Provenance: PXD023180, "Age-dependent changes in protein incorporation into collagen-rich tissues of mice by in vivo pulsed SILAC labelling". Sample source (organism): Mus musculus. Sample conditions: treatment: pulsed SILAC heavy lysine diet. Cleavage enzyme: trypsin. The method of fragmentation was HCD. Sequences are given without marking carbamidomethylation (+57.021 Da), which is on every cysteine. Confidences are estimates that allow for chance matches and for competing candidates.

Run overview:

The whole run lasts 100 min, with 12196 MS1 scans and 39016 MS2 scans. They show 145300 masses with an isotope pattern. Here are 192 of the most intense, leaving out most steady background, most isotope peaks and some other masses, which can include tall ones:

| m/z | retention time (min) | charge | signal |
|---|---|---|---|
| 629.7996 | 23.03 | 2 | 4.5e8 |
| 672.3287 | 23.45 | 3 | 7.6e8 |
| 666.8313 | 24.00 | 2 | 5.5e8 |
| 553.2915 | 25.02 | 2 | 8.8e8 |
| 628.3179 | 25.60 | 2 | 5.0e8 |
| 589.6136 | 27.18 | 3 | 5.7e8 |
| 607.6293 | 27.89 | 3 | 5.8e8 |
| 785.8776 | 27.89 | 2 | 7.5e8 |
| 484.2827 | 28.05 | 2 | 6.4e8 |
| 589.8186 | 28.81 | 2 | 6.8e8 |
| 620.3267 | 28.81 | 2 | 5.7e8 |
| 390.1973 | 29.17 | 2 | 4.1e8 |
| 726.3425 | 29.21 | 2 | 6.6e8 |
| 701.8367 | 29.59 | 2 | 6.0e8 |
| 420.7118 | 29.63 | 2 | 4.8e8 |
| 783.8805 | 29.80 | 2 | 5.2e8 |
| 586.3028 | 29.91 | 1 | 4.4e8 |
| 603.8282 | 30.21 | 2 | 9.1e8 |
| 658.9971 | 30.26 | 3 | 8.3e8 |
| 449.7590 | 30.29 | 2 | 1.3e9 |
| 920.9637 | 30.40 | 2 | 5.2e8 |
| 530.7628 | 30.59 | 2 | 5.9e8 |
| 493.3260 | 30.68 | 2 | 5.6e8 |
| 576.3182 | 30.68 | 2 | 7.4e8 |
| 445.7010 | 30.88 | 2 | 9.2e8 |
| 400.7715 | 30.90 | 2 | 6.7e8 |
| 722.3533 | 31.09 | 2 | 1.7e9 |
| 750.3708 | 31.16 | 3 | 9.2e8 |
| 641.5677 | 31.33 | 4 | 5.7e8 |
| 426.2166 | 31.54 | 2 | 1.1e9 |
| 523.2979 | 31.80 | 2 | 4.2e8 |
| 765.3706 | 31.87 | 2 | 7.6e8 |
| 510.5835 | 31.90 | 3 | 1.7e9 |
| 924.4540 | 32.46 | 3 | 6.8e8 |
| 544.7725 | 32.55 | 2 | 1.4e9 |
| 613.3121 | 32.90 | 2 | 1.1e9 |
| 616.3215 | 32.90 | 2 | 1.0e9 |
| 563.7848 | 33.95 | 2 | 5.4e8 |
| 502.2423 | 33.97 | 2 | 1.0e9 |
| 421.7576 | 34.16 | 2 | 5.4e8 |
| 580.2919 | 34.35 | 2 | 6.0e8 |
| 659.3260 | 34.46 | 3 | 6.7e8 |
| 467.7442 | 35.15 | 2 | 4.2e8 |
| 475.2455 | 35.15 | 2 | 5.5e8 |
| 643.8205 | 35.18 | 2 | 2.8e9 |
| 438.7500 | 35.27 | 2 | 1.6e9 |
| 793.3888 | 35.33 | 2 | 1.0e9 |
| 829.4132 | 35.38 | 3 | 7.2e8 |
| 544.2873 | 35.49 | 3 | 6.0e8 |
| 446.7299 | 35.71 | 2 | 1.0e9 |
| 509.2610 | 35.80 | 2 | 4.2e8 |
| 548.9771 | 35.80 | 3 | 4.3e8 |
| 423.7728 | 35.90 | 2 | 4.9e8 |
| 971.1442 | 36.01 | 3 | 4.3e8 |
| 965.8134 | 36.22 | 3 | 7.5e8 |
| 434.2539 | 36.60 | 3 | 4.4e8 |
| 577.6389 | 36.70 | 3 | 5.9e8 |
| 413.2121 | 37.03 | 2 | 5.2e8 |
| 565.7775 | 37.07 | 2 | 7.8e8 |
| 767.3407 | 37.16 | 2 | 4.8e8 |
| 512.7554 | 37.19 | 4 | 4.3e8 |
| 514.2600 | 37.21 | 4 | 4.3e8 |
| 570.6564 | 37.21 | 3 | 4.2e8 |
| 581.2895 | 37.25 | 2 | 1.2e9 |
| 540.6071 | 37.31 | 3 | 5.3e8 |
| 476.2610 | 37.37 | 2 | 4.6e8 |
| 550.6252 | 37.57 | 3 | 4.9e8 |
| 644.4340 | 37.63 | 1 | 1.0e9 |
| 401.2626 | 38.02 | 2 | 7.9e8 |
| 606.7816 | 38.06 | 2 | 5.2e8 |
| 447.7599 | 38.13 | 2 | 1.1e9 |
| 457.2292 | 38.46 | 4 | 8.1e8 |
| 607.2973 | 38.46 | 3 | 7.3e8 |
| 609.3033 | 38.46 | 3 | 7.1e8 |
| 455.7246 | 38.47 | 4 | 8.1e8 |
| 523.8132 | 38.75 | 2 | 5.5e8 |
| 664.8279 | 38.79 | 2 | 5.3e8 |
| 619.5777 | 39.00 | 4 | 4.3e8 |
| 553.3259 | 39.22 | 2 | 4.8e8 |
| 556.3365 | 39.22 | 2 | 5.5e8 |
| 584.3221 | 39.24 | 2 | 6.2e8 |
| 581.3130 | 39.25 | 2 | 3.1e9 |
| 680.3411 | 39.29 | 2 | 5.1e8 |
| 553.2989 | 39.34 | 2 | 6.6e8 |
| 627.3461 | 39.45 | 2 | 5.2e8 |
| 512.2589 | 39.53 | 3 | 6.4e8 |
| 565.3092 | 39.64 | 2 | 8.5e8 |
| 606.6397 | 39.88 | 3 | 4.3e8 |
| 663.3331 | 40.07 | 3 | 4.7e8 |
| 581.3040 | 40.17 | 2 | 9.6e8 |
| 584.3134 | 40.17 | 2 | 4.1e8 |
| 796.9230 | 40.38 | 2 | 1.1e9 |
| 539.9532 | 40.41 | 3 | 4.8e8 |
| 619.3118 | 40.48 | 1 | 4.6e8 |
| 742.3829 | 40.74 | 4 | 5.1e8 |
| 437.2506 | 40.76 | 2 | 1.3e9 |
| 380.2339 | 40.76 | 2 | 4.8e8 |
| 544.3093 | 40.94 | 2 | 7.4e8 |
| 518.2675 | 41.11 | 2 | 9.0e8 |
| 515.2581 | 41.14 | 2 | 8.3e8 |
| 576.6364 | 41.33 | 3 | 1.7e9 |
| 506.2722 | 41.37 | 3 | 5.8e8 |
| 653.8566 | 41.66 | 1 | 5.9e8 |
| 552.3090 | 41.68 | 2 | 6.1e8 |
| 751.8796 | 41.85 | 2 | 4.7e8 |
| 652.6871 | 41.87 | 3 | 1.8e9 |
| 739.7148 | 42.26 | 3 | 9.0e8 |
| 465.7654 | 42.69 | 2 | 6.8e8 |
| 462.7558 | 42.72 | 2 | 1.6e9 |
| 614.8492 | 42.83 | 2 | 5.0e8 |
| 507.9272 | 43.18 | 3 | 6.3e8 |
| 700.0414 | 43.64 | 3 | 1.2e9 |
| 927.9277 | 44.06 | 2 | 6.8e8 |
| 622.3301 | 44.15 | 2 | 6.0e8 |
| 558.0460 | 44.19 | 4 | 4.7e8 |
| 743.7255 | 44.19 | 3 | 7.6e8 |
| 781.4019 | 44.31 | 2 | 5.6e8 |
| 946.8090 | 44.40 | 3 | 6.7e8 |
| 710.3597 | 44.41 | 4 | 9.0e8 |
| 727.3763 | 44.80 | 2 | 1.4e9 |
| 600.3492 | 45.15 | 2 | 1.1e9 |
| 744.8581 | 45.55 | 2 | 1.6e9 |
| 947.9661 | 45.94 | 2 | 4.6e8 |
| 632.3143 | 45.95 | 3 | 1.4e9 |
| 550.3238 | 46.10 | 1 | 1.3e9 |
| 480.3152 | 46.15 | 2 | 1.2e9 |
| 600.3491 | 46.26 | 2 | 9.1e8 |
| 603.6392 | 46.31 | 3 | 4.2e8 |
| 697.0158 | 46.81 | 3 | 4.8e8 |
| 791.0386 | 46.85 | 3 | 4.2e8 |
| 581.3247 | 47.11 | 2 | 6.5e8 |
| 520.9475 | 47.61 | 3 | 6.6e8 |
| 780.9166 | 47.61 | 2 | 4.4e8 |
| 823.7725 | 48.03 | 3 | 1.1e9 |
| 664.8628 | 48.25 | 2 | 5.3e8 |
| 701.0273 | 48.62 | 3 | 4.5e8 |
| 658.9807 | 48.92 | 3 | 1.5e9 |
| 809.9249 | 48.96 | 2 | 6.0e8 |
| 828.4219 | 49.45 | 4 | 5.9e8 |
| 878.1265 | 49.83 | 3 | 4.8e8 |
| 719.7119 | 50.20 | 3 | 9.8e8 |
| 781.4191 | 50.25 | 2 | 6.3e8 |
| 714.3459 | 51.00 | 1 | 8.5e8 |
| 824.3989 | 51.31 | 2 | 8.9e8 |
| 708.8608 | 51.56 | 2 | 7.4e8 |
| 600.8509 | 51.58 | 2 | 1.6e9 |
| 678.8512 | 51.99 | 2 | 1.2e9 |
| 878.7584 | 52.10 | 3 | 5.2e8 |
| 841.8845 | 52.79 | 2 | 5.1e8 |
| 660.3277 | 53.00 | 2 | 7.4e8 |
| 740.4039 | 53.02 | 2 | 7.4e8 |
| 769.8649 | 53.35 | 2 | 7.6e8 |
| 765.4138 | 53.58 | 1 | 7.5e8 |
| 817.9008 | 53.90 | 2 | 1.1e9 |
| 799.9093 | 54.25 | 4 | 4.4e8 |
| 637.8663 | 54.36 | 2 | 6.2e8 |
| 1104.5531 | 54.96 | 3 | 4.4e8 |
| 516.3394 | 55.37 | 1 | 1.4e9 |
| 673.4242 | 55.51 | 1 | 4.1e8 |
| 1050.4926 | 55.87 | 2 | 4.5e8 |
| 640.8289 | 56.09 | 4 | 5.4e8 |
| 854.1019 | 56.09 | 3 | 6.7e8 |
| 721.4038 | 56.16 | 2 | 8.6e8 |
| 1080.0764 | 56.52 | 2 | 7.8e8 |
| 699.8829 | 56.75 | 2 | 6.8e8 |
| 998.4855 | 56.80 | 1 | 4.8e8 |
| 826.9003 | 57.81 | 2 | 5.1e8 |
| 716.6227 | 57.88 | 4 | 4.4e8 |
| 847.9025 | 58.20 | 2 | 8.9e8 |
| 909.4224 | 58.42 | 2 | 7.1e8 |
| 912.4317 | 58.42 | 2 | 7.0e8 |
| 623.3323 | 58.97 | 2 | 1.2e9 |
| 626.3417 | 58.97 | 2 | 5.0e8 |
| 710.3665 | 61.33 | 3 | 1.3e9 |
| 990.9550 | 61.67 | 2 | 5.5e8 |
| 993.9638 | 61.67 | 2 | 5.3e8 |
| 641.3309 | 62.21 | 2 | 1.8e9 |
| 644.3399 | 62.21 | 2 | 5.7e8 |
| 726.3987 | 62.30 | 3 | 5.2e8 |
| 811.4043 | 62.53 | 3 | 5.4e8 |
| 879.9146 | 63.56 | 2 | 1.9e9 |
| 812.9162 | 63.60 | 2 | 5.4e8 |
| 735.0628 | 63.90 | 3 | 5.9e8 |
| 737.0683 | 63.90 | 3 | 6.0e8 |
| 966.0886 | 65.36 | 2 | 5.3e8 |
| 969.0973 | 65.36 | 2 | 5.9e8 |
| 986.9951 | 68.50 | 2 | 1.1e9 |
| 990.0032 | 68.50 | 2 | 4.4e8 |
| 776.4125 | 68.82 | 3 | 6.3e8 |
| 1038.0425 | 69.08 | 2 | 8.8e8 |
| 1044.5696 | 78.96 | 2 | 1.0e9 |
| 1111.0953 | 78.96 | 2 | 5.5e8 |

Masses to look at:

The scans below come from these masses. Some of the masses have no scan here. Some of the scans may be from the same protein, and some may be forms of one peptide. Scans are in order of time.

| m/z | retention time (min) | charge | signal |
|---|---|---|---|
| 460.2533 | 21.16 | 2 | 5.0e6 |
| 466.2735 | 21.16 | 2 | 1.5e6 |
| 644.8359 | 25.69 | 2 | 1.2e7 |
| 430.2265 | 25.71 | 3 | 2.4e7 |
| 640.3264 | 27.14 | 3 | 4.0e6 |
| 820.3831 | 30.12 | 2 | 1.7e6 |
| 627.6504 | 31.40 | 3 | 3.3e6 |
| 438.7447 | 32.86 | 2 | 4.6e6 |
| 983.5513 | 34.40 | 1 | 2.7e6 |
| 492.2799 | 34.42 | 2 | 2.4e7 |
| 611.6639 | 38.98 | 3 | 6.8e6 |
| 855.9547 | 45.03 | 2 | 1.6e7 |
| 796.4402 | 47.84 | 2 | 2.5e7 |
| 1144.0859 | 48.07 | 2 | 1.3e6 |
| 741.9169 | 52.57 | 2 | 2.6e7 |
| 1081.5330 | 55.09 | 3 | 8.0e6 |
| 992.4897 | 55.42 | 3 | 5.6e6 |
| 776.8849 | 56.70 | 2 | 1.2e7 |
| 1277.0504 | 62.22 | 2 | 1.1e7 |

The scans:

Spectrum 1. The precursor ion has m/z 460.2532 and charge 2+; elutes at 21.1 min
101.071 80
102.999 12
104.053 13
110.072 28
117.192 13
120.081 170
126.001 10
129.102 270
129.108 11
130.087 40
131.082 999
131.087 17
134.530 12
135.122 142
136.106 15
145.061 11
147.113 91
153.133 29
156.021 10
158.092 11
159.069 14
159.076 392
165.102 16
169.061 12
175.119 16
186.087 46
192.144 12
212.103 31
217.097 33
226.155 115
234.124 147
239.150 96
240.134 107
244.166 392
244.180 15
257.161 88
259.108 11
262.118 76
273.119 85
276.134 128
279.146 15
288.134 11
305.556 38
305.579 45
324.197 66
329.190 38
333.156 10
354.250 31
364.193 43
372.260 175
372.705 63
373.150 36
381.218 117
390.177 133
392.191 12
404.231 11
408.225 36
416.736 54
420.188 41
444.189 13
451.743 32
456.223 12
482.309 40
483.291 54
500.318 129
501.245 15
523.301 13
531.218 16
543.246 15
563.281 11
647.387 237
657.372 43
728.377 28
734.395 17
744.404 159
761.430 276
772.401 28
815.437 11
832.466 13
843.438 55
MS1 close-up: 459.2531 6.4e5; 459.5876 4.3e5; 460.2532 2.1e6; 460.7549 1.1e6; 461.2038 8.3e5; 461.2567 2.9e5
Best hit: SANFQKPK (99%)
Protein: Myosin-2 (Myh2, G3UW82)
Peak identities: 101.071 [imm. Q]; 120.081 [imm. F]; 129.102 [y1-H2O]; 130.087 [y1-NH3]; 131.082 [a2]; 147.113 [y1]; 158.092 [internal AN-CO]; 159.076 [b2]; 186.087 [internal AN]; 226.155 [y2-H2O]; 234.124 [internal NF-CO]; 244.166 [y2]; 257.161 [internal QK]; 262.118 [internal NF]; 273.119 [b3]; 276.134 [internal FQ]; 324.197 [y5(2+)]; 333.156 [internal ANF]; 354.250 [y3-H2O]; 372.260 [y3]; 372.705 [y6-NH3(2+)]; 381.218 [y6(2+)]; 390.177 [internal NFQ]; 392.191 [a4]; 404.231 [internal FQK]; 408.225 [y7-NH3(2+)]; 416.736 [y7(2+)]; 420.188 [b4]; 451.743 [prec-NH3(2+)]; 482.309 [y4-H2O]; 483.291 [y4-NH3]; 500.318 [y4]; 531.218 [b5-NH3]; 647.387 [y5]; 744.404 [y6-NH3]; 761.430 [y6]; 815.437 [y7-NH3]; 832.466 [y7]

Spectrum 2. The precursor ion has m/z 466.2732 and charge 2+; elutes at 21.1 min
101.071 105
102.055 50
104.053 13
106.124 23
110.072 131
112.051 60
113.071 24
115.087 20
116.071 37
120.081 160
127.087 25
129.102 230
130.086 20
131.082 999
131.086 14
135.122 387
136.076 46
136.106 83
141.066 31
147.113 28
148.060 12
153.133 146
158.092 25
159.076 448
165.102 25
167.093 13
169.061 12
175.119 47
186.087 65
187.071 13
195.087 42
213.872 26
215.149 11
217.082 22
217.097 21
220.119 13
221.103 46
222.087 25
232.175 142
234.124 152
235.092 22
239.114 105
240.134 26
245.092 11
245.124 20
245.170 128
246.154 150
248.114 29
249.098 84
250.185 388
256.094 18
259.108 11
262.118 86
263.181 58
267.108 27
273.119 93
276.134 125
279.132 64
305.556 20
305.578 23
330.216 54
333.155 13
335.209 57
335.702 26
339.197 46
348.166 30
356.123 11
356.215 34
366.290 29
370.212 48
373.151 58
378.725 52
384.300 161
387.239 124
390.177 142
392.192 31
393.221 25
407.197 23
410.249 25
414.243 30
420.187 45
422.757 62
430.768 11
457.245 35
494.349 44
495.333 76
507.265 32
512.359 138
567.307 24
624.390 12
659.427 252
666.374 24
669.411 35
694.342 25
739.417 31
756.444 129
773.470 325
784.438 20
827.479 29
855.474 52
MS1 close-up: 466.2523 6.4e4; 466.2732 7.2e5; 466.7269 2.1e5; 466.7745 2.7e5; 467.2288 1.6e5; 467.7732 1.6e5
Relative to scan 1, the neutral mass is about 12.04 Da heavier. The peaks in common include that scan's b2, b3 and b4. Moved by the same mass, divided by the ion's charge: that scan's y3 to 384.300, y4 to 512.359, y5 to 659.427, y5(2+) to 330.216, y6 to 773.470.
Best hit: SANFQK[Label:13C(6)]PK[Label:13C(6)] (99%)
Protein: Myosin-2 (Myh2, G3UW82)
Peak identities: 101.071 [imm. Q]; 120.081 [imm. F]; 131.082 [a2]; 135.122 [y1-H2O]; 136.106 [y1-NH3]; 141.066 [b2-H2O]; 153.133 [y1]; 158.092 [internal AN-CO]; 159.076 [b2]; 186.087 [internal AN]; 232.175 [y2-H2O]; 234.124 [internal NF-CO]; 245.124 [a3]; 250.185 [y2]; 256.094 [b3-NH3]; 262.118 [internal NF]; 263.181 [internal QK[Label:13C(6)]]; 273.119 [b3]; 276.134 [internal FQ]; 330.216 [y5(2+)]; 333.155 [internal ANF]; 366.290 [y3-H2O]; 378.725 [y6-NH3(2+)]; 384.300 [y3]; 387.239 [y6(2+)]; 390.177 [internal NFQ]; 392.192 [a4]; 410.249 [internal FQK[Label:13C(6)]]; 414.243 [y7-NH3(2+)]; 420.187 [b4]; 422.757 [y7(2+)]; 494.349 [y4-H2O]; 495.333 [y4-NH3]; 512.359 [y4]; 659.427 [y5]; 756.444 [y6-NH3]; 773.470 [y6]; 827.479 [y7-NH3]

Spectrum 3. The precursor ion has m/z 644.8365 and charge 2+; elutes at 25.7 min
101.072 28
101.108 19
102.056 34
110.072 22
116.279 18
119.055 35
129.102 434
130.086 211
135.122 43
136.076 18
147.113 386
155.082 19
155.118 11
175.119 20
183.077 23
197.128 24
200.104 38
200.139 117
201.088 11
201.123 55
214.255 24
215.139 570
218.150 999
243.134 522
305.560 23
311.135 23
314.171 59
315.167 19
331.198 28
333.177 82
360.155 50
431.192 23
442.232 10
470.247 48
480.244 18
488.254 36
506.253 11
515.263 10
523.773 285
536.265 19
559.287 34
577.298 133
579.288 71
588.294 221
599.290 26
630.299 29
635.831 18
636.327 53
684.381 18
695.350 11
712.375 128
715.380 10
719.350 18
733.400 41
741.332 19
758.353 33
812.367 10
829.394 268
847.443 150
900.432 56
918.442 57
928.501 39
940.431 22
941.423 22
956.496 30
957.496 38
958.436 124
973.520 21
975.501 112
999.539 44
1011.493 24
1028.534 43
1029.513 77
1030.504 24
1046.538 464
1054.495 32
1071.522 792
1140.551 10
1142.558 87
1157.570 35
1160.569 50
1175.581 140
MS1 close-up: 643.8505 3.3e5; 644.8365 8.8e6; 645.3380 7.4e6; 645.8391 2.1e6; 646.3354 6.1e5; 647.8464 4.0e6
Best hit: IEAQNRPFDAK (99%)
Protein: Myosin-2 (Myh2, G3UW82)
Peak identities: 101.072 [imm. Q]; 101.108 [imm. K]; 102.056 [imm. E]; 129.102 [y1-H2O]; 130.086 [y1-NH3]; 147.113 [y1]; 183.077 [internal EA-H2O]; 200.104 [internal AQ]; 200.139 [y2-H2O]; 201.088 [internal EA]; 201.123 [y2-NH3]; 215.139 [a2]; 218.150 [y2]; 243.134 [b2]; 314.171 [b3]; 315.167 [y3-H2O]; 333.177 [y3]; 360.155 [internal PFD]; 431.192 [internal PFDA]; 442.232 [b4]; 470.247 [internal AQNR]; 480.244 [y4]; 488.254 [y8(2+)]; 515.263 [y9-NH3(2+)]; 523.773 [y9(2+)]; 536.265 [b9(2+)]; 559.287 [y5-H2O]; 577.298 [y5]; 579.288 [y10-H2O(2+)]; 588.294 [y10(2+)]; 635.831 [prec-H2O(2+)]; 636.327 [prec-NH3(2+)]; 684.381 [a6]; 695.350 [b6-NH3]; 712.375 [b6]; 733.400 [y6]; 847.443 [y7]; 928.501 [a8]; 956.496 [b8]; 957.496 [y8-H2O]; 975.501 [y8]; 1028.534 [y9-H2O]; 1029.513 [y9-NH3]; 1046.538 [y9]; 1054.495 [b9-NH3]; 1071.522 [b9]; 1142.558 [b10]; 1157.570 [y10-H2O]; 1175.581 [y10]

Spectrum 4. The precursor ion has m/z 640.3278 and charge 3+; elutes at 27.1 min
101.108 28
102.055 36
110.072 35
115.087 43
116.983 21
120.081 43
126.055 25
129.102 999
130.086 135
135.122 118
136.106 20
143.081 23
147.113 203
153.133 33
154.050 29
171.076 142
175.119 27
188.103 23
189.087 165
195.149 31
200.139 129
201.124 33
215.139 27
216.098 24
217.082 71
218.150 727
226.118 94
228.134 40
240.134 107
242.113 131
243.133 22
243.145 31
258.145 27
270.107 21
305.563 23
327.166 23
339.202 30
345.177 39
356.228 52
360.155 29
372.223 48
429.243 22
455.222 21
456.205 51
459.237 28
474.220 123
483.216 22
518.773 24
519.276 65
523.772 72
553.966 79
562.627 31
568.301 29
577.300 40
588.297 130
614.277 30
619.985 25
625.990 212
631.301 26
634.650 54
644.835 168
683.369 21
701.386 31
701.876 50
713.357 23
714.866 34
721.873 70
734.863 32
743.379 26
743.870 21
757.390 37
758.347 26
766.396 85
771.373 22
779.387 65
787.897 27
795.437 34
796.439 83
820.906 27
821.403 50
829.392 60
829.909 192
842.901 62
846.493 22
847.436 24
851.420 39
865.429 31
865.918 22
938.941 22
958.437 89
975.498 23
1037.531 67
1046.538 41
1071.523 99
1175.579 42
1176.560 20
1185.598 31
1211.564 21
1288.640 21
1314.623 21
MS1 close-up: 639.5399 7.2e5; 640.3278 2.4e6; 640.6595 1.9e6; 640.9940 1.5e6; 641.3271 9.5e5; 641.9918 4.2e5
Against scan 3, the neutral mass is about 630.30 Da heavier. Shared peaks include scan 3's y2, y5, y7, y8, y9, y9(2+), y10 and y10(2+). Moved by the same mass, divided by the ion's charge: that scan's b9(2+) to 851.420 (b14(2+) here).
Best hit: SEKER[Deamidated]IEAQNRPFDAK (90%)
Protein: Myosin-2 (Myh2, G3UW82)
Peak identities: 101.108 [imm. K]; 102.055 [imm. E]; 120.081 [imm. F]; 129.102 [y1-H2O]; 130.086 [y1-NH3]; 147.113 [y1]; 189.087 [a2]; 200.139 [y2-H2O]; 201.124 [y2-NH3]; 217.082 [b2]; 218.150 [y2]; 327.166 [b3-H2O]; 345.177 [b3]; 360.155 [internal PFD]; 456.205 [b4-H2O]; 474.220 [b4]; 523.772 [y9(2+)]; 568.301 [y14(3+)]; 577.300 [y5]; 588.297 [y10(2+)]; 614.277 [b5-NH3]; 631.301 [b5]; 634.650 [prec-NH3(3+)]; 644.835 [y11(2+)]; 714.866 [y12-NH3(2+)]; 779.387 [y13-NH3(2+)]; 787.897 [y13(2+)]; 842.901 [b14-NH3(2+)]; 847.436 [y7]; 851.420 [b14(2+)]; 975.498 [y8]; 1046.538 [y9]; 1175.579 [y10]

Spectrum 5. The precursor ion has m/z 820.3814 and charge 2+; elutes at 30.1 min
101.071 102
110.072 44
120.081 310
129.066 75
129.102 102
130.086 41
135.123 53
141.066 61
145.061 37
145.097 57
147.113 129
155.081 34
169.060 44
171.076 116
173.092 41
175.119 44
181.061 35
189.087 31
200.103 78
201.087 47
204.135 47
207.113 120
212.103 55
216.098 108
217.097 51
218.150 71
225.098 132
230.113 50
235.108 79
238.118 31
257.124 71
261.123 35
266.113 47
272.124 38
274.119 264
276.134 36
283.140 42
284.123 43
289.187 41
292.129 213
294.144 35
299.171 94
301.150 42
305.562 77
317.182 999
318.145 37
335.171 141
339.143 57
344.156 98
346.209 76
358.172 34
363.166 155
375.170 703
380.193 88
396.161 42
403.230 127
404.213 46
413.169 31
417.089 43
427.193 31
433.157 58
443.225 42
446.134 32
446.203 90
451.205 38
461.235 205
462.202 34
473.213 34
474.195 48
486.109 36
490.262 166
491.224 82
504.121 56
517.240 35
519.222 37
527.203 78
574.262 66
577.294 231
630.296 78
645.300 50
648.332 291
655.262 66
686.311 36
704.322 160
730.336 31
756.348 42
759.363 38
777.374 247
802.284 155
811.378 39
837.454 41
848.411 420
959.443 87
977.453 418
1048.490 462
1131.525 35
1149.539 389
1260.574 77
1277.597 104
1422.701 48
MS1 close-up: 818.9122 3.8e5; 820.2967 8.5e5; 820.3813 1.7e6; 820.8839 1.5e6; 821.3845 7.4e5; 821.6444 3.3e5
Best hit: FSGAQTAEAEASSGGAAK (99%)
Protein: Myosin-2 (Myh2, G3UW82)
Peak identities: 101.071 [imm. Q]; 120.081 [imm. F]; 129.066 [internal GA]; 129.102 [y1-H2O]; 130.086 [y1-NH3]; 145.061 [internal SG]; 145.097 [internal TA-CO]; 147.113 [y1]; 155.081 [internal TA-H2O]; 173.092 [internal TA]; 200.103 [internal AQ]; 201.087 [internal AE]; 207.113 [a2]; 212.103 [internal QT-H2O]; 216.098 [internal SGA]; 217.097 [b2-H2O]; 218.150 [y2]; 230.113 [internal QT]; 235.108 [b2]; 257.124 [internal GAQ]; 272.124 [internal AEA]; 274.119 [b3-H2O]; 283.140 [internal AQT-H2O]; 289.187 [y3]; 292.129 [b3]; 301.150 [internal AQT]; 335.171 [a4]; 344.156 [internal SGAQ]; 346.209 [y4]; 358.172 [internal GAQT]; 363.166 [b4]; 403.230 [y5]; 473.213 [b5-H2O]; 474.195 [b5-NH3]; 490.262 [y6]; 491.224 [b5]; 574.262 [b6-H2O]; 577.294 [y7]; 630.296 [y14-H2O(2+)]; 645.300 [b7-H2O]; 648.332 [y8]; 759.363 [y9-H2O]; 777.374 [y9]; 811.378 [prec-H2O(2+)]; 848.411 [y10]; 959.443 [y11-H2O]; 977.453 [y11]; 1048.490 [y12]; 1131.525 [y13-H2O]; 1149.539 [y13]; 1260.574 [y14-NH3]; 1277.597 [y14]

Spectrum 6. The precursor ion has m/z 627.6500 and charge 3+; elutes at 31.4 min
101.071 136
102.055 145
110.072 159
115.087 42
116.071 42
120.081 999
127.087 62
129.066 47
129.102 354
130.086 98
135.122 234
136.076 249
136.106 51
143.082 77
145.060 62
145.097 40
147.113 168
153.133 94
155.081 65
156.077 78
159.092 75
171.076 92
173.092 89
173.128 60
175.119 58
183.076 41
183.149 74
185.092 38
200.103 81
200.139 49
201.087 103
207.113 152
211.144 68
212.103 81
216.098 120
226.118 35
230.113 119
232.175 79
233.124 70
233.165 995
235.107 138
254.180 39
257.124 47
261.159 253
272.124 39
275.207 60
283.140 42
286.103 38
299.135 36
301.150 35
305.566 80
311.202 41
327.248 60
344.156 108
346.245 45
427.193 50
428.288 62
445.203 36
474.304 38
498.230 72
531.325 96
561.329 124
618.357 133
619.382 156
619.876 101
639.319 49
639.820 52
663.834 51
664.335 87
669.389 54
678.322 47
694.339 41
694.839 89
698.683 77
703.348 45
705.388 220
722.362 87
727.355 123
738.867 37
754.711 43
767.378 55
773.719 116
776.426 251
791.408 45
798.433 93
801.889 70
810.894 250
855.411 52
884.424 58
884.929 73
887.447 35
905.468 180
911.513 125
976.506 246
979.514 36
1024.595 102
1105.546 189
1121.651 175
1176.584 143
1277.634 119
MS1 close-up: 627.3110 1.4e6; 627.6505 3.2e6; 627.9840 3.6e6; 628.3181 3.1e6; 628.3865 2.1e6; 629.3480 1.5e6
Best hit: LFSGAQTAEAEASSGGAAKK (99%)
Protein: Myosin-2 (Myh2, G3UW82)
Peak identities: 101.071 [imm. Q]; 102.055 [imm. E]; 115.087 [internal AA-CO]; 120.081 [imm. F]; 129.066 [internal GA]; 129.102 [y1-H2O]; 130.086 [y1-NH3]; 143.082 [internal AA]; 145.060 [internal SG]; 145.097 [internal TA-CO]; 147.113 [y1]; 155.081 [internal TA-H2O]; 173.092 [internal TA]; 183.076 [internal AE-H2O]; 200.103 [internal AQ]; 200.139 [internal AK]; 201.087 [internal AE]; 207.113 [internal FS-CO]; 212.103 [internal QT-H2O]; 216.098 [internal SGA]; 230.113 [internal QT]; 233.165 [a2]; 235.107 [internal FS]; 257.124 [internal GAQ]; 261.159 [b2]; 272.124 [internal AEA]; 275.207 [y2]; 283.140 [internal AQT-H2O]; 301.150 [internal AQT]; 344.156 [internal SGAQ]; 346.245 [y3]; 474.304 [y5]; 531.325 [y6]; 618.357 [y7]; 639.319 [y14(2+)]; 639.820 [y14(2+) iso1]; 694.339 [y15-H2O(2+)]; 694.839 [y15-NH3(2+)]; 703.348 [y15(2+)]; 705.388 [y8]; 738.867 [y16(2+)]; 767.378 [y17(2+)]; 776.426 [y9]; 801.889 [y18-H2O(2+)]; 810.894 [y18(2+)]; 884.424 [y19(2+)]; 884.929 [y19(2+) iso1]; 905.468 [y10]; 976.506 [y11]; 1105.546 [y12]; 1176.584 [y13]; 1277.634 [y14]

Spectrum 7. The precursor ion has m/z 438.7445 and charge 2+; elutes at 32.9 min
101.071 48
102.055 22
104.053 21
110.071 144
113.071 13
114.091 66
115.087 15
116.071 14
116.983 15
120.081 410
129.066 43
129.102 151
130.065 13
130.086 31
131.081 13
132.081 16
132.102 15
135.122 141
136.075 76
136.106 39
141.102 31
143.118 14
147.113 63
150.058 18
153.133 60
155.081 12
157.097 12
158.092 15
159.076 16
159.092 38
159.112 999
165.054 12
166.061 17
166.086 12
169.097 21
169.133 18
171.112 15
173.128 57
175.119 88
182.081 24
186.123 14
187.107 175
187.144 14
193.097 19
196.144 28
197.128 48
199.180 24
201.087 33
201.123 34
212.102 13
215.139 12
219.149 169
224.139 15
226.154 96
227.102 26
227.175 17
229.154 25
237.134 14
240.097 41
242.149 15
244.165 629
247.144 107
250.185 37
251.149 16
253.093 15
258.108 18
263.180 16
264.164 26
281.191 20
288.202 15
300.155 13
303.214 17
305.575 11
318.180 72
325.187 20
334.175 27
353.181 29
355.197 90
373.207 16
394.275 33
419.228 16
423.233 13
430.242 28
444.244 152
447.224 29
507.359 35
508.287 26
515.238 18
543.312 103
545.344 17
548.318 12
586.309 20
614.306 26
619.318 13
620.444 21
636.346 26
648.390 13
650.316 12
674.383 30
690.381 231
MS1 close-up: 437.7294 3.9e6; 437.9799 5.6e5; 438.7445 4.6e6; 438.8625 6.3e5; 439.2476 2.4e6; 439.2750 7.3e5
Best hit: SVFVAEPK (99%)
Protein: Myosin-2 (Myh2, G3UW82) (or a close relative)
Peak identities: 102.055 [imm. E]; 120.081 [imm. F]; 129.102 [y1-H2O]; 130.086 [y1-NH3]; 143.118 [internal VA-CO]; 147.113 [y1]; 159.112 [a2]; 169.097 [b2-H2O]; 171.112 [internal VA]; 187.107 [b2]; 201.087 [internal AE]; 219.149 [internal VF-CO]; 226.154 [y2-H2O]; 227.102 [internal EP]; 244.165 [y2]; 247.144 [internal VF]; 300.155 [internal VAE]; 318.180 [internal FVA]; 334.175 [b3]; 355.197 [y3-H2O]; 373.207 [y3]; 444.244 [y4]; 447.224 [internal FVAE]; 543.312 [y5]; 690.381 [y6]

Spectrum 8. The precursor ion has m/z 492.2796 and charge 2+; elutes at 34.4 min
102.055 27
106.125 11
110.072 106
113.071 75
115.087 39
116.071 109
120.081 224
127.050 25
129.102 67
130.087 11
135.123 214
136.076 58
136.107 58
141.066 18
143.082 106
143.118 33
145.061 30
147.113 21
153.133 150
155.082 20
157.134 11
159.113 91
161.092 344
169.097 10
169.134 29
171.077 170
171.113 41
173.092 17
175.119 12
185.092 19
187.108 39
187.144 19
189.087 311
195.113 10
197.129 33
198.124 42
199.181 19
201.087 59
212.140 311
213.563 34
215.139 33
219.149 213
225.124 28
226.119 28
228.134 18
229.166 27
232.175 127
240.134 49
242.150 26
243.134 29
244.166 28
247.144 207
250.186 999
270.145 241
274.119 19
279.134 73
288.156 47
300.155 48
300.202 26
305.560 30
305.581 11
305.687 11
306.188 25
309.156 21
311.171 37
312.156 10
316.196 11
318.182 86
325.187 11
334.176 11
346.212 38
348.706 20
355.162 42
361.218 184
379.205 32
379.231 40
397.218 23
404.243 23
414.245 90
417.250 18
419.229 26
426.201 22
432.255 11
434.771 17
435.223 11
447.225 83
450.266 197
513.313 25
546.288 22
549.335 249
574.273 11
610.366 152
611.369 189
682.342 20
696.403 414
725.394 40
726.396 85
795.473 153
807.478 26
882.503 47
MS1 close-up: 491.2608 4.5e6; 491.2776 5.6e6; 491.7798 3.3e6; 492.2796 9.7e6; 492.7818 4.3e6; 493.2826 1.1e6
Best hit: TSVFVAEPK[Label:13C(6)] (99%)
Protein: Myosin-2 (Myh2, G3UW82) (or a close relative)
Peak identities: 102.055 [imm. E]; 120.081 [imm. F]; 135.123 [y1-H2O]; 136.107 [y1-NH3]; 143.118 [internal VA-CO]; 153.133 [y1]; 159.113 [internal SV-CO]; 161.092 [a2]; 169.097 [internal SV-H2O]; 171.077 [b2-H2O]; 171.113 [internal VA]; 173.092 [internal AE-CO]; 187.108 [internal SV]; 189.087 [b2]; 201.087 [internal AE]; 219.149 [internal VF-CO]; 232.175 [y2-H2O]; 247.144 [internal VF]; 250.186 [y2]; 270.145 [b3-H2O]; 288.156 [b3]; 300.155 [internal VAE]; 318.182 [internal FVA]; 334.176 [internal SVF]; 346.212 [internal VFV]; 348.706 [y6(2+)]; 361.218 [y3-H2O]; 379.231 [y3]; 417.250 [internal VFVA]; 432.255 [y4-H2O]; 435.223 [b4]; 447.225 [internal FVAE]; 450.266 [y4]; 549.335 [y5]; 696.403 [y6]; 795.473 [y7]; 882.503 [y8]

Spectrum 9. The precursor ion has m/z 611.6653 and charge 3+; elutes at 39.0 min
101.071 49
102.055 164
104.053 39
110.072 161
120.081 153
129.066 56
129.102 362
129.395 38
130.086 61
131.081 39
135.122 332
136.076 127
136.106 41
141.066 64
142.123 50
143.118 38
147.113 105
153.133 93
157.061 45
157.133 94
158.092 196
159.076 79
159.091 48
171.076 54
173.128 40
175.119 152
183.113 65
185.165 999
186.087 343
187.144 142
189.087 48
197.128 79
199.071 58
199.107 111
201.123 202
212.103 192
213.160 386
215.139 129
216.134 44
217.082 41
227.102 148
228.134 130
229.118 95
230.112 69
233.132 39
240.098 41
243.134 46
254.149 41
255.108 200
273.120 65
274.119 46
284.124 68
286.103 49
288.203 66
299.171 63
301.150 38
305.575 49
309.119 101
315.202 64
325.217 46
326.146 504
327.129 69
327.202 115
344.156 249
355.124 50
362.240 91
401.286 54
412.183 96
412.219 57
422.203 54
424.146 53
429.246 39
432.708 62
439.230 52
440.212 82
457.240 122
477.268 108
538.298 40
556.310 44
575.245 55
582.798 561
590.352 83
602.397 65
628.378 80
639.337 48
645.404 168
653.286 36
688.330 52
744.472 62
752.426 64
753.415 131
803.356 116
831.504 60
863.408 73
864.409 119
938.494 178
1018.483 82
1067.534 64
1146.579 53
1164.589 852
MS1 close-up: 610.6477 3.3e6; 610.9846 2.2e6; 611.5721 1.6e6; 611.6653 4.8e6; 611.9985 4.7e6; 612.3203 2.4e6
Best hit: VLNASAIPEGQYIDSKK (99%)
Protein: Myosin-2 (Myh2, G3UW82)
Peak identities: 101.071 [imm. Q]; 102.055 [imm. E]; 129.102 [y1-H2O]; 130.086 [y1-NH3]; 136.076 [imm. Y]; 147.113 [y1]; 185.165 [a2]; 212.103 [internal ASA-H2O]; 213.160 [b2]; 230.112 [internal ASA]; 255.108 [internal NAS-H2O]; 273.120 [internal NAS]; 284.124 [internal PEG]; 299.171 [internal LNA]; 327.202 [b3]; 344.156 [internal NASA]; 362.240 [y3]; 412.183 [internal PEGQ]; 477.268 [y4]; 538.298 [b6-H2O]; 556.310 [b6]; 575.245 [internal PEGQY]; 582.798 [y10(2+)]; 590.352 [y5]; 639.337 [y11(2+)]; 688.330 [internal PEGQYI]; 753.415 [y6]; 938.494 [y8]; 1067.534 [y9]; 1146.579 [y10-H2O]; 1164.589 [y10]

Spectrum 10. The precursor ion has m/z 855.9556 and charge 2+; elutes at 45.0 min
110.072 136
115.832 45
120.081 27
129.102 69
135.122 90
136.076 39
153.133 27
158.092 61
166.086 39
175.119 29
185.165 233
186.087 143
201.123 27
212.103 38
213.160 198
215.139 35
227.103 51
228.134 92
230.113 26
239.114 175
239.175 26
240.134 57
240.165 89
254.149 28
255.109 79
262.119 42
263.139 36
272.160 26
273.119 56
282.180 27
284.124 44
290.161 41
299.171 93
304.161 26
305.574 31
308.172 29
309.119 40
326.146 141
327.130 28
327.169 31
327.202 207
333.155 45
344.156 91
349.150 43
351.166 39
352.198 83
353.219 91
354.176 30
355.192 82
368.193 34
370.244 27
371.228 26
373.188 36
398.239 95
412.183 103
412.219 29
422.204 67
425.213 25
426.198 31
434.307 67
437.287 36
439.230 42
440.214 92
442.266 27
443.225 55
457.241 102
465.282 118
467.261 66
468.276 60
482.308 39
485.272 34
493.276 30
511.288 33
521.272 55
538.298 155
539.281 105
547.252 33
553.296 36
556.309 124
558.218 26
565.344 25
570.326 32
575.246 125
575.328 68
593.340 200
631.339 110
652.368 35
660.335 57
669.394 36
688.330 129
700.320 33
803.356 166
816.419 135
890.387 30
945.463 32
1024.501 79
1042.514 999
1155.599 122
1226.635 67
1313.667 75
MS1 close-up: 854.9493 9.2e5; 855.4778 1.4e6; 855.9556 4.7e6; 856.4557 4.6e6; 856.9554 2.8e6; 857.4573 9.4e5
Against scan 9, this peptide measures about 122.08 Da lighter. Recurring here: scan 9's b2, b3 and b6. Moved by the same mass: scan 9's y3 to 240.165 (y2 here), y4 to 355.192 (y3 here), y5 to 468.276 (y4 here), y6 to 631.339 (y5 here), y8 to 816.419 (y7 here).
Best hit: VLNASAIPEGQYIDSK[Label:13C(6)] (99%)
Protein: Myosin-2 (Myh2, G3UW82)
Peak identities: 135.122 [y1-H2O]; 136.076 [imm. Y]; 153.133 [y1]; 158.092 [internal NA-CO]; 185.165 [a2]; 186.087 [internal NA]; 212.103 [internal ASA-H2O]; 213.160 [b2]; 227.103 [internal PE]; 228.134 [internal LN]; 230.113 [internal ASA]; 240.165 [y2]; 254.149 [internal SAI-H2O]; 255.109 [internal NAS-H2O]; 272.160 [internal SAI]; 273.119 [internal NAS]; 282.180 [internal AIP]; 284.124 [internal PEG]; 299.171 [internal LNA]; 327.202 [b3]; 344.156 [internal NASA]; 349.150 [internal GQY]; 355.192 [y3]; 370.244 [a4]; 398.239 [b4]; 412.183 [internal PEGQ]; 467.261 [b5-H2O]; 468.276 [y4]; 485.272 [b5]; 538.298 [b6-H2O]; 539.281 [b6-NH3]; 556.309 [b6]; 575.246 [internal PEGQY]; 631.339 [y5]; 652.368 [b7-NH3]; 669.394 [b7]; 688.330 [internal PEGQYI]; 816.419 [y7]; 945.463 [y8]; 1024.501 [y9-H2O]; 1042.514 [y9]; 1155.599 [y10]; 1226.635 [y11]; 1313.667 [y12]

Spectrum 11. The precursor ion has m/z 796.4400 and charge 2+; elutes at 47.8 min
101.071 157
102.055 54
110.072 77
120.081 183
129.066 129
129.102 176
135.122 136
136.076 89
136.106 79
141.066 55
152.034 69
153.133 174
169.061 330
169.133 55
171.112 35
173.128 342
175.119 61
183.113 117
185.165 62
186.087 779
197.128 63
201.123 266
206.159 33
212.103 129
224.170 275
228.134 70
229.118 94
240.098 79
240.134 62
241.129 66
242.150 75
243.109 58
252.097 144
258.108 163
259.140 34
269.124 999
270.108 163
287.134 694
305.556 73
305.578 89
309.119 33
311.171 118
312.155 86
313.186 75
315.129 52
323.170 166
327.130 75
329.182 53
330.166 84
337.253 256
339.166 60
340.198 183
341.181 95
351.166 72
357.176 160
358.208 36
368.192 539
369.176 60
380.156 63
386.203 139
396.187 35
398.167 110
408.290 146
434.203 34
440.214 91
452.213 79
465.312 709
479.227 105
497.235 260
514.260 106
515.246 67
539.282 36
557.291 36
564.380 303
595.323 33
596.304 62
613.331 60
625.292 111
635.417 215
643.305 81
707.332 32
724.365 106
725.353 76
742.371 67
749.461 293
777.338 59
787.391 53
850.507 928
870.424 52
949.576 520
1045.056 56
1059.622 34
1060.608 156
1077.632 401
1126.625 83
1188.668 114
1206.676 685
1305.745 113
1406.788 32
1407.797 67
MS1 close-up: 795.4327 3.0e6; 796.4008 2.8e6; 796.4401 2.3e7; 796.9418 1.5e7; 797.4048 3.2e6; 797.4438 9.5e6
Best hit: GQTVEQVTNAVGALAK[Label:13C(6)] (99%)
Protein: Myosin-2 (Myh2, G3UW82)
Peak identities: 101.071 [imm. Q]; 102.055 [imm. E]; 129.066 [internal GA]; 135.122 [y1-H2O]; 136.106 [y1-NH3]; 153.133 [y1]; 169.061 [b2-NH3]; 171.112 [internal AV]; 173.128 [internal TV-CO]; 183.113 [internal TV-H2O]; 186.087 [b2]; 201.123 [internal TV]; 206.159 [y2-H2O]; 224.170 [y2]; 228.134 [internal QV]; 229.118 [internal VE]; 240.098 [internal EQ-H2O]; 242.150 [internal GAL]; 258.108 [internal EQ]; 259.140 [a3]; 269.124 [b3-H2O]; 270.108 [b3-NH3]; 287.134 [b3]; 311.171 [internal QTV-H2O]; 312.155 [internal TVE-H2O]; 313.186 [internal GALA]; 329.182 [internal QTV]; 330.166 [internal TVE]; 337.253 [y3]; 339.166 [internal VEQ-H2O]; 357.176 [internal VEQ]; 358.208 [a4]; 368.192 [b4-H2O]; 369.176 [b4-NH3]; 386.203 [b4]; 408.290 [y4]; 465.312 [y5]; 497.235 [b5-H2O]; 515.246 [b5]; 564.380 [y6]; 595.323 [y12-NH3(2+)]; 625.292 [b6-H2O]; 635.417 [y7]; 643.305 [b6]; 724.365 [b7-H2O]; 742.371 [b7]; 749.461 [y8]; 850.507 [y9]; 949.576 [y10]; 1059.622 [y11-H2O]; 1060.608 [y11-NH3]; 1077.632 [y11]; 1188.668 [y12-H2O]; 1206.676 [y12]; 1305.745 [y13]; 1406.788 [y14]

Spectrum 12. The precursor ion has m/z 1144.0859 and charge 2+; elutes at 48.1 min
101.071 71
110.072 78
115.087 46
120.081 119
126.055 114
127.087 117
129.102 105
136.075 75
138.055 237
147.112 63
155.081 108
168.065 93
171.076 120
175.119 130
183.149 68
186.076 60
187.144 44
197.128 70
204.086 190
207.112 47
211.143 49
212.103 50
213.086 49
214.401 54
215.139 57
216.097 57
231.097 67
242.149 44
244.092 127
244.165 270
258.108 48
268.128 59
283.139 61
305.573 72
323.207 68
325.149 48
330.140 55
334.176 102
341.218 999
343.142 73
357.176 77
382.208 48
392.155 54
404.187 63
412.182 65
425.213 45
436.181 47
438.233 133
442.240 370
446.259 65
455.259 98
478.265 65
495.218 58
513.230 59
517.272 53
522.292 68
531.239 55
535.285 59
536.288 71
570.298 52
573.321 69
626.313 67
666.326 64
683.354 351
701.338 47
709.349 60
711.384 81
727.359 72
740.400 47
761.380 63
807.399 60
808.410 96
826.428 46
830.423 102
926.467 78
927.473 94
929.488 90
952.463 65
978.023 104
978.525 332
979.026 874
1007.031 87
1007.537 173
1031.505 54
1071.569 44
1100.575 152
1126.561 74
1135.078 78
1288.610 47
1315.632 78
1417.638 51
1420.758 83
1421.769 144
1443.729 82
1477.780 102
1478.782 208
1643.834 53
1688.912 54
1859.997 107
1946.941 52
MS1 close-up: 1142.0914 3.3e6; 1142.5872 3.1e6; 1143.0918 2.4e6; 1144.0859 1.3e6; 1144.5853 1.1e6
Best hit: TEAGATLTVKEDQIFPMNPPK (99%)
Protein: Myosin-2 (Myh2, G3UW82)
Peak identities: 101.071 [imm. Q]; 120.081 [imm. F]; 129.102 [y1-H2O]; 147.112 [y1]; 213.086 [b2-H2O]; 231.097 [b2]; 244.165 [y2]; 258.108 [internal EAG]; 323.207 [y3-H2O]; 341.218 [y3]; 343.142 [internal PMN]; 357.176 [internal DQI]; 412.182 [b5-H2O]; 438.233 [y4-NH3]; 455.259 [y4]; 513.230 [b6-H2O]; 531.239 [b6]; 626.313 [b7-H2O]; 666.326 [y6-NH3]; 683.354 [y6]; 727.359 [b8-H2O]; 826.428 [b9-H2O]; 830.423 [y7]; 926.467 [y8-NH3]; 929.488 [y16(2+)]; 1071.569 [y9]; 1135.078 [prec-H2O(2+)]; 1315.632 [y11]; 1443.729 [y12]; 1643.834 [y14]; 1946.941 [b18]

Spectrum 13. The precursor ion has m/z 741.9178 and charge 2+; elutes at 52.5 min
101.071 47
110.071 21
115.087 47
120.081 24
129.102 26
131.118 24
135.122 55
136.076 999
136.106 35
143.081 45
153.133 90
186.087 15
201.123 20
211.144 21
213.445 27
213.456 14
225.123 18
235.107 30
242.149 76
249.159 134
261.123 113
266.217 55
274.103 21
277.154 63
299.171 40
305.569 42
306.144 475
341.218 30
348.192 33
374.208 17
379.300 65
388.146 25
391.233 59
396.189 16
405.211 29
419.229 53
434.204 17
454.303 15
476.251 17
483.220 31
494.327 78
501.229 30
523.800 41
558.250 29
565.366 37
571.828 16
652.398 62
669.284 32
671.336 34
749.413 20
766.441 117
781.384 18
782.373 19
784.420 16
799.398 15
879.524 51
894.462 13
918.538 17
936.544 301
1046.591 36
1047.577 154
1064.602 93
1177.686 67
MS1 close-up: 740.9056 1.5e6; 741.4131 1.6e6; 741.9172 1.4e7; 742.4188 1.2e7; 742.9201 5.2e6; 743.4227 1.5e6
Best hit: AAYLQGLNSADLLK[Label:13C(6)] (99%)
Protein: Myosin-2 (Myh2, G3UW82)
Peak identities: 101.071 [imm. Q]; 115.087 [a2]; 135.122 [y1-H2O]; 136.076 [imm. Y]; 136.106 [y1-NH3]; 143.081 [b2]; 153.133 [y1]; 186.087 [internal QG]; 235.107 [internal AY]; 242.149 [internal LQ]; 249.159 [internal YL-CO]; 266.217 [y2]; 274.103 [internal SAD]; 277.154 [internal YL]; 299.171 [internal LQG]; 306.144 [b3]; 348.192 [internal AYL]; 379.300 [y3]; 388.146 [internal NSAD]; 391.233 [a4]; 405.211 [internal YLQ]; 419.229 [b4]; 476.251 [internal AYLQ]; 494.327 [y4]; 523.800 [y10-H2O(2+)]; 565.366 [y5]; 652.398 [y6]; 749.413 [y7-NH3]; 766.441 [y7]; 879.524 [y8]; 918.538 [y9-H2O]; 936.544 [y9]; 1046.591 [y10-H2O]; 1047.577 [y10-NH3]; 1064.602 [y10]; 1177.686 [y11]

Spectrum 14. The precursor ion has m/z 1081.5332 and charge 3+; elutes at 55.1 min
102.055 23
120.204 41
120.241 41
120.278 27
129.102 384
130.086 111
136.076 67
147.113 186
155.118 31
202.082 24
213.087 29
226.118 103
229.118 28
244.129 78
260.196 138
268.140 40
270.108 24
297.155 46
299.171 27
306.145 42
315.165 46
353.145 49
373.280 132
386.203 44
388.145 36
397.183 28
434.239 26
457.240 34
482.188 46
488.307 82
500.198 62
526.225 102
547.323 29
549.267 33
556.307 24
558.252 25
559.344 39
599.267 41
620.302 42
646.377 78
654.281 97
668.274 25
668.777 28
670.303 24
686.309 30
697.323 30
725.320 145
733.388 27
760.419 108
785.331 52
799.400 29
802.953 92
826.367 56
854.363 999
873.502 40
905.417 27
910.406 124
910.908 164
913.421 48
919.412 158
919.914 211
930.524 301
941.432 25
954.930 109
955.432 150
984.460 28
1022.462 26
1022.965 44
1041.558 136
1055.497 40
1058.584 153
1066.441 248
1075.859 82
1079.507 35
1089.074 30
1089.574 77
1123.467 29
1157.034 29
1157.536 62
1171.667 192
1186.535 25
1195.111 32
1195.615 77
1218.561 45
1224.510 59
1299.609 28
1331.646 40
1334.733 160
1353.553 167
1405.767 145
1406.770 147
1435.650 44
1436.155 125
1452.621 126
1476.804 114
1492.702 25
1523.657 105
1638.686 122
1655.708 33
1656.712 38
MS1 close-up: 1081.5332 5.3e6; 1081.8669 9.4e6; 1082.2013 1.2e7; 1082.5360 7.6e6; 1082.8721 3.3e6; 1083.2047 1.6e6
Best hit: [Gln->pyro-Glu]-QREEQAEPDGTEVADKAAYLQGLNSADLLK (99%)
Protein: Myosin-2 (Myh2, G3UW82)
Peak identities: 102.055 [imm. E]; 129.102 [y1-H2O]; 130.086 [y1-NH3]; 136.076 [imm. Y]; 147.113 [y1]; 202.082 [internal NS]; 213.087 [internal PD]; 229.118 [internal EV]; 244.129 [internal DK]; 260.196 [y2]; 268.140 [b2]; 270.108 [internal PDG]; 299.171 [internal LQG]; 306.145 [internal AAY]; 315.165 [internal ADK]; 373.280 [y3]; 386.203 [internal ADKA]; 388.145 [internal NSAD]; 397.183 [b3]; 434.239 [internal KAAY]; 488.307 [y4]; 500.198 [internal PDGTE]; 526.225 [b4]; 559.344 [y5]; 599.267 [internal PDGTEV]; 646.377 [y6]; 654.281 [b5]; 668.274 [b12-H2O(2+)]; 668.777 [b12-H2O(2+) iso1]; 697.323 [a6]; 725.320 [b6]; 760.419 [y7]; 802.953 [y15(2+)]; 826.367 [a7]; 854.363 [b7]; 873.502 [y8]; 910.406 [b17-H2O(2+)]; 910.908 [b17-H2O(2+) iso1]; 919.412 [b17(2+)]; 919.914 [b17(2+) iso1]; 930.524 [y9]; 954.930 [b18(2+)]; 955.432 [b18(2+) iso1]; 1041.558 [y10-NH3]; 1058.584 [y10]; 1066.441 [b9]; 1075.859 [prec-NH3(3+)]; 1089.074 [y21(2+)]; 1123.467 [b10]; 1157.034 [b21(2+)]; 1157.536 [b21(2+) iso1]; 1171.667 [y11]; 1195.111 [y23(2+)]; 1195.615 [y23(2+) iso1]; 1224.510 [b11]; 1334.733 [y12]; 1353.553 [b12]; 1405.767 [y13]; 1406.770 [y13 iso1]; 1435.650 [b27(2+)]; 1436.155 [b27(2+) iso1]; 1452.621 [b13]; 1476.804 [y14]; 1523.657 [b14]; 1638.686 [b15]

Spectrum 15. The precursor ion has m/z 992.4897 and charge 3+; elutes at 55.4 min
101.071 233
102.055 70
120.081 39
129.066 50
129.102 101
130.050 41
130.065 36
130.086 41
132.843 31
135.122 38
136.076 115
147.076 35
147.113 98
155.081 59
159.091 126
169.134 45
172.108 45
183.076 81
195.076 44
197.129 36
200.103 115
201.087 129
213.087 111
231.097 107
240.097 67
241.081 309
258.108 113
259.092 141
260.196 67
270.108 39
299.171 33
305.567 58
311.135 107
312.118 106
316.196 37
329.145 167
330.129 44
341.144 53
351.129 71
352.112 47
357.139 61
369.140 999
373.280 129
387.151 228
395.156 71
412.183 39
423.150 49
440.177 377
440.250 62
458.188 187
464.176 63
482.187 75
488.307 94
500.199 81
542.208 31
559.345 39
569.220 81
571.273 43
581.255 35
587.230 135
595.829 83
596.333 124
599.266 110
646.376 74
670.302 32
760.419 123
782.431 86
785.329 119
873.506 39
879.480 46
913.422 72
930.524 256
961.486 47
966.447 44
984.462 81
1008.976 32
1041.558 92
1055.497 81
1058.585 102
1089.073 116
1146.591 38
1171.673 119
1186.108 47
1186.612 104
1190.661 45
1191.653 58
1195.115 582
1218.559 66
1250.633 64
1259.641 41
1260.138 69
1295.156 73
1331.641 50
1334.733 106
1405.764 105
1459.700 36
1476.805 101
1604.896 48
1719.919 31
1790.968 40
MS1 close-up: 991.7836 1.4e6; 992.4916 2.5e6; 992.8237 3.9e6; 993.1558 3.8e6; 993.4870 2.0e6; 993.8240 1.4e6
Relative to scan 14, this peptide measures about 267.13 Da lighter. Shared peaks include scan 14's y9, y10, y11, y12, y13, y14, y21(2+) and y23(2+). Moved by the same mass: scan 14's b4 to 259.092 (b2 here), b5 to 387.151 (b3 here), b6 to 458.188 (b4 here), b7 to 587.230 (b5 here).
Best hit: EEQAEPDGTEVADKAAYLQGLNSADLLK (99%)
Protein: Myosin-2 (Myh2, G3UW82)
Peak identities: 101.071 [imm. Q]; 102.055 [a1]; 129.102 [y1-H2O]; 130.086 [y1-NH3]; 136.076 [imm. Y]; 147.113 [y1]; 172.108 [internal QA-CO]; 183.076 [internal AE-H2O]; 200.103 [internal QA]; 201.087 [internal AE]; 213.087 [internal PD]; 231.097 [a2]; 240.097 [internal EQ-H2O]; 241.081 [b2-H2O]; 258.108 [internal EQ]; 259.092 [b2]; 260.196 [y2]; 270.108 [internal PDG]; 299.171 [internal LQG]; 311.135 [internal EQA-H2O]; 329.145 [internal EQA]; 369.140 [b3-H2O]; 373.280 [y3]; 387.151 [b3]; 440.177 [b4-H2O]; 458.188 [b4]; 488.307 [y4]; 500.199 [internal PDGTE]; 559.345 [y5]; 569.220 [b5-H2O]; 587.230 [b5]; 599.266 [internal PDGTEV]; 646.376 [y6]; 760.419 [y7]; 873.506 [y8]; 930.524 [y9]; 1041.558 [y10-NH3]; 1058.585 [y10]; 1089.073 [y21(2+)]; 1146.591 [y22(2+)]; 1171.673 [y11]; 1186.108 [y23-H2O(2+)]; 1186.612 [y23-NH3(2+)]; 1195.115 [y23(2+)]; 1250.633 [y24-H2O(2+)]; 1259.641 [y24(2+)]; 1260.138 [y24(2+) iso1]; 1295.156 [y25(2+)]; 1334.733 [y12]; 1405.764 [y13]; 1476.805 [y14]; 1604.896 [y15]; 1719.919 [y16]; 1790.968 [y17]

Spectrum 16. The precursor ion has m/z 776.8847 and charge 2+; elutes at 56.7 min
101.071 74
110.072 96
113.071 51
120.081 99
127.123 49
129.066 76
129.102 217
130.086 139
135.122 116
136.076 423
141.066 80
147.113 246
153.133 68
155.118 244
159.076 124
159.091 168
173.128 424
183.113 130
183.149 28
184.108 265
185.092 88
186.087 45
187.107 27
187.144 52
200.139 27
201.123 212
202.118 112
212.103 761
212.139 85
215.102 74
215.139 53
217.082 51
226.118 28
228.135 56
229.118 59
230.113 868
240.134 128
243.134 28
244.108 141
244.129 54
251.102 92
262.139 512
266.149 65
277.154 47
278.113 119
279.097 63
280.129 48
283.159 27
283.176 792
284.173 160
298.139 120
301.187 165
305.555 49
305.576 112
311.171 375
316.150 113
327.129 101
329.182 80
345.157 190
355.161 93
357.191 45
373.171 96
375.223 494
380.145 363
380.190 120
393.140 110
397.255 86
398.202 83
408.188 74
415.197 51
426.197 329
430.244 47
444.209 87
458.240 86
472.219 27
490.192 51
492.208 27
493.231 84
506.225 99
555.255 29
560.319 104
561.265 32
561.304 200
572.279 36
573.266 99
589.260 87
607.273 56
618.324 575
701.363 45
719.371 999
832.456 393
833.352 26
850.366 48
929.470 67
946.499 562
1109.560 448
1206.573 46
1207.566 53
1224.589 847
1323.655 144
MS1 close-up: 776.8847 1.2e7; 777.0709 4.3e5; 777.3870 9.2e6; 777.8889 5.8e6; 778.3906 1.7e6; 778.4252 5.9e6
Best hit: AGTVDYNITGWLDK (99%)
Protein: Myosin-2 (Myh2, G3UW82) (or a close relative)
Peak identities: 101.071 [a2]; 129.066 [b2]; 129.102 [y1-H2O]; 130.086 [y1-NH3]; 136.076 [imm. Y]; 141.066 [internal GT-H2O]; 147.113 [y1]; 159.076 [internal GT]; 159.091 [imm. W]; 173.128 [internal TV-CO]; 183.113 [internal TV-H2O]; 187.107 [internal VD-CO]; 187.144 [internal IT-CO]; 200.139 [internal NI-CO]; 201.123 [internal TV]; 202.118 [a3]; 212.103 [b3-H2O]; 215.102 [internal VD]; 215.139 [internal IT]; 228.135 [internal NI]; 229.118 [internal LD]; 230.113 [b3]; 244.108 [internal GW]; 244.129 [y2-H2O]; 251.102 [internal DY-CO]; 262.139 [y2]; 278.113 [internal YN]; 279.097 [internal DY]; 298.139 [internal TVD-H2O]; 301.187 [a4]; 311.171 [b4-H2O]; 316.150 [internal TVD]; 329.182 [b4]; 345.157 [internal TGW]; 357.191 [internal GWL]; 373.171 [internal GTVD]; 375.223 [y3]; 393.140 [internal DYN]; 415.197 [internal WLD]; 426.197 [b5-H2O]; 444.209 [b5]; 458.240 [internal ITGW]; 472.219 [internal GWLD]; 492.208 [internal VDYN]; 506.225 [internal DYNI]; 561.304 [y4]; 589.260 [b6-H2O]; 607.273 [b6]; 618.324 [y5]; 701.363 [y6-H2O]; 719.371 [y6]; 832.456 [y7]; 929.470 [y8-NH3]; 946.499 [y8]; 1109.560 [y9]; 1206.573 [y10-H2O]; 1207.566 [y10-NH3]; 1224.589 [y10]; 1323.655 [y11]

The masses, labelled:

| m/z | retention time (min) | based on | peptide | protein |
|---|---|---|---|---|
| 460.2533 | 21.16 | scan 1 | SANFQKPK | Myh2 |
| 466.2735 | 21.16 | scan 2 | SANFQK[Label:13C(6)]PK[Label:13C(6)] | Myh2 |
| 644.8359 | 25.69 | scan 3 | IEAQNRPFDAK | Myh2 |
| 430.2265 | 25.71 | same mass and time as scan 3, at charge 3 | IEAQNRPFDAK | Myh2 |
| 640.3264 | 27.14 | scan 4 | SEKER[Deamidated]IEAQNRPFDAK | Myh2 |
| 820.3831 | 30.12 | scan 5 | FSGAQTAEAEASSGGAAK | Myh2 |
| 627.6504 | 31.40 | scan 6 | LFSGAQTAEAEASSGGAAKK | Myh2 |
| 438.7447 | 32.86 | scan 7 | SVFVAEPK | Myh2 (or a close relative) |
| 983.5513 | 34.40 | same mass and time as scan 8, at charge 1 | TSVFVAEPK[Label:13C(6)] | Myh2 (or a close relative) |
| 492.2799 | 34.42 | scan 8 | TSVFVAEPK[Label:13C(6)] | Myh2 (or a close relative) |
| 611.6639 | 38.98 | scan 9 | VLNASAIPEGQYIDSKK | Myh2 |
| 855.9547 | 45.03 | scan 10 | VLNASAIPEGQYIDSK[Label:13C(6)] | Myh2 |
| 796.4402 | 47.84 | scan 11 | GQTVEQVTNAVGALAK[Label:13C(6)] | Myh2 |
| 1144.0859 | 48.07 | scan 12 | TEAGATLTVKEDQIFPMNPPK | Myh2 |
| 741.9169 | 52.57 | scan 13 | AAYLQGLNSADLLK[Label:13C(6)] | Myh2 |
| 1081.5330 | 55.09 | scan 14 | [Gln->pyro-Glu]-QREEQAEPDGTEVADKAAYLQGLNSADLLK | Myh2 |
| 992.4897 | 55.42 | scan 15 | EEQAEPDGTEVADKAAYLQGLNSADLLK | Myh2 |
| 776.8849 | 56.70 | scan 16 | AGTVDYNITGWLDK | Myh2 (or a close relative) |
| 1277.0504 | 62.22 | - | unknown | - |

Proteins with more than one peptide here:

- Scans 1, 2, 3, 4, 5, 6, 7, 8, 9, 10, 11, 12, 13, 14, 15 and 16: 15 peptides of Myosin-2 (Myh2, G3UW82). These scans cover residues 20-44, 64-84, 371-400, 417-432, 563-570, 586-599, 623-642 and 731-747 of its 1942 residues. 3 of the peptides could also come from a close relative.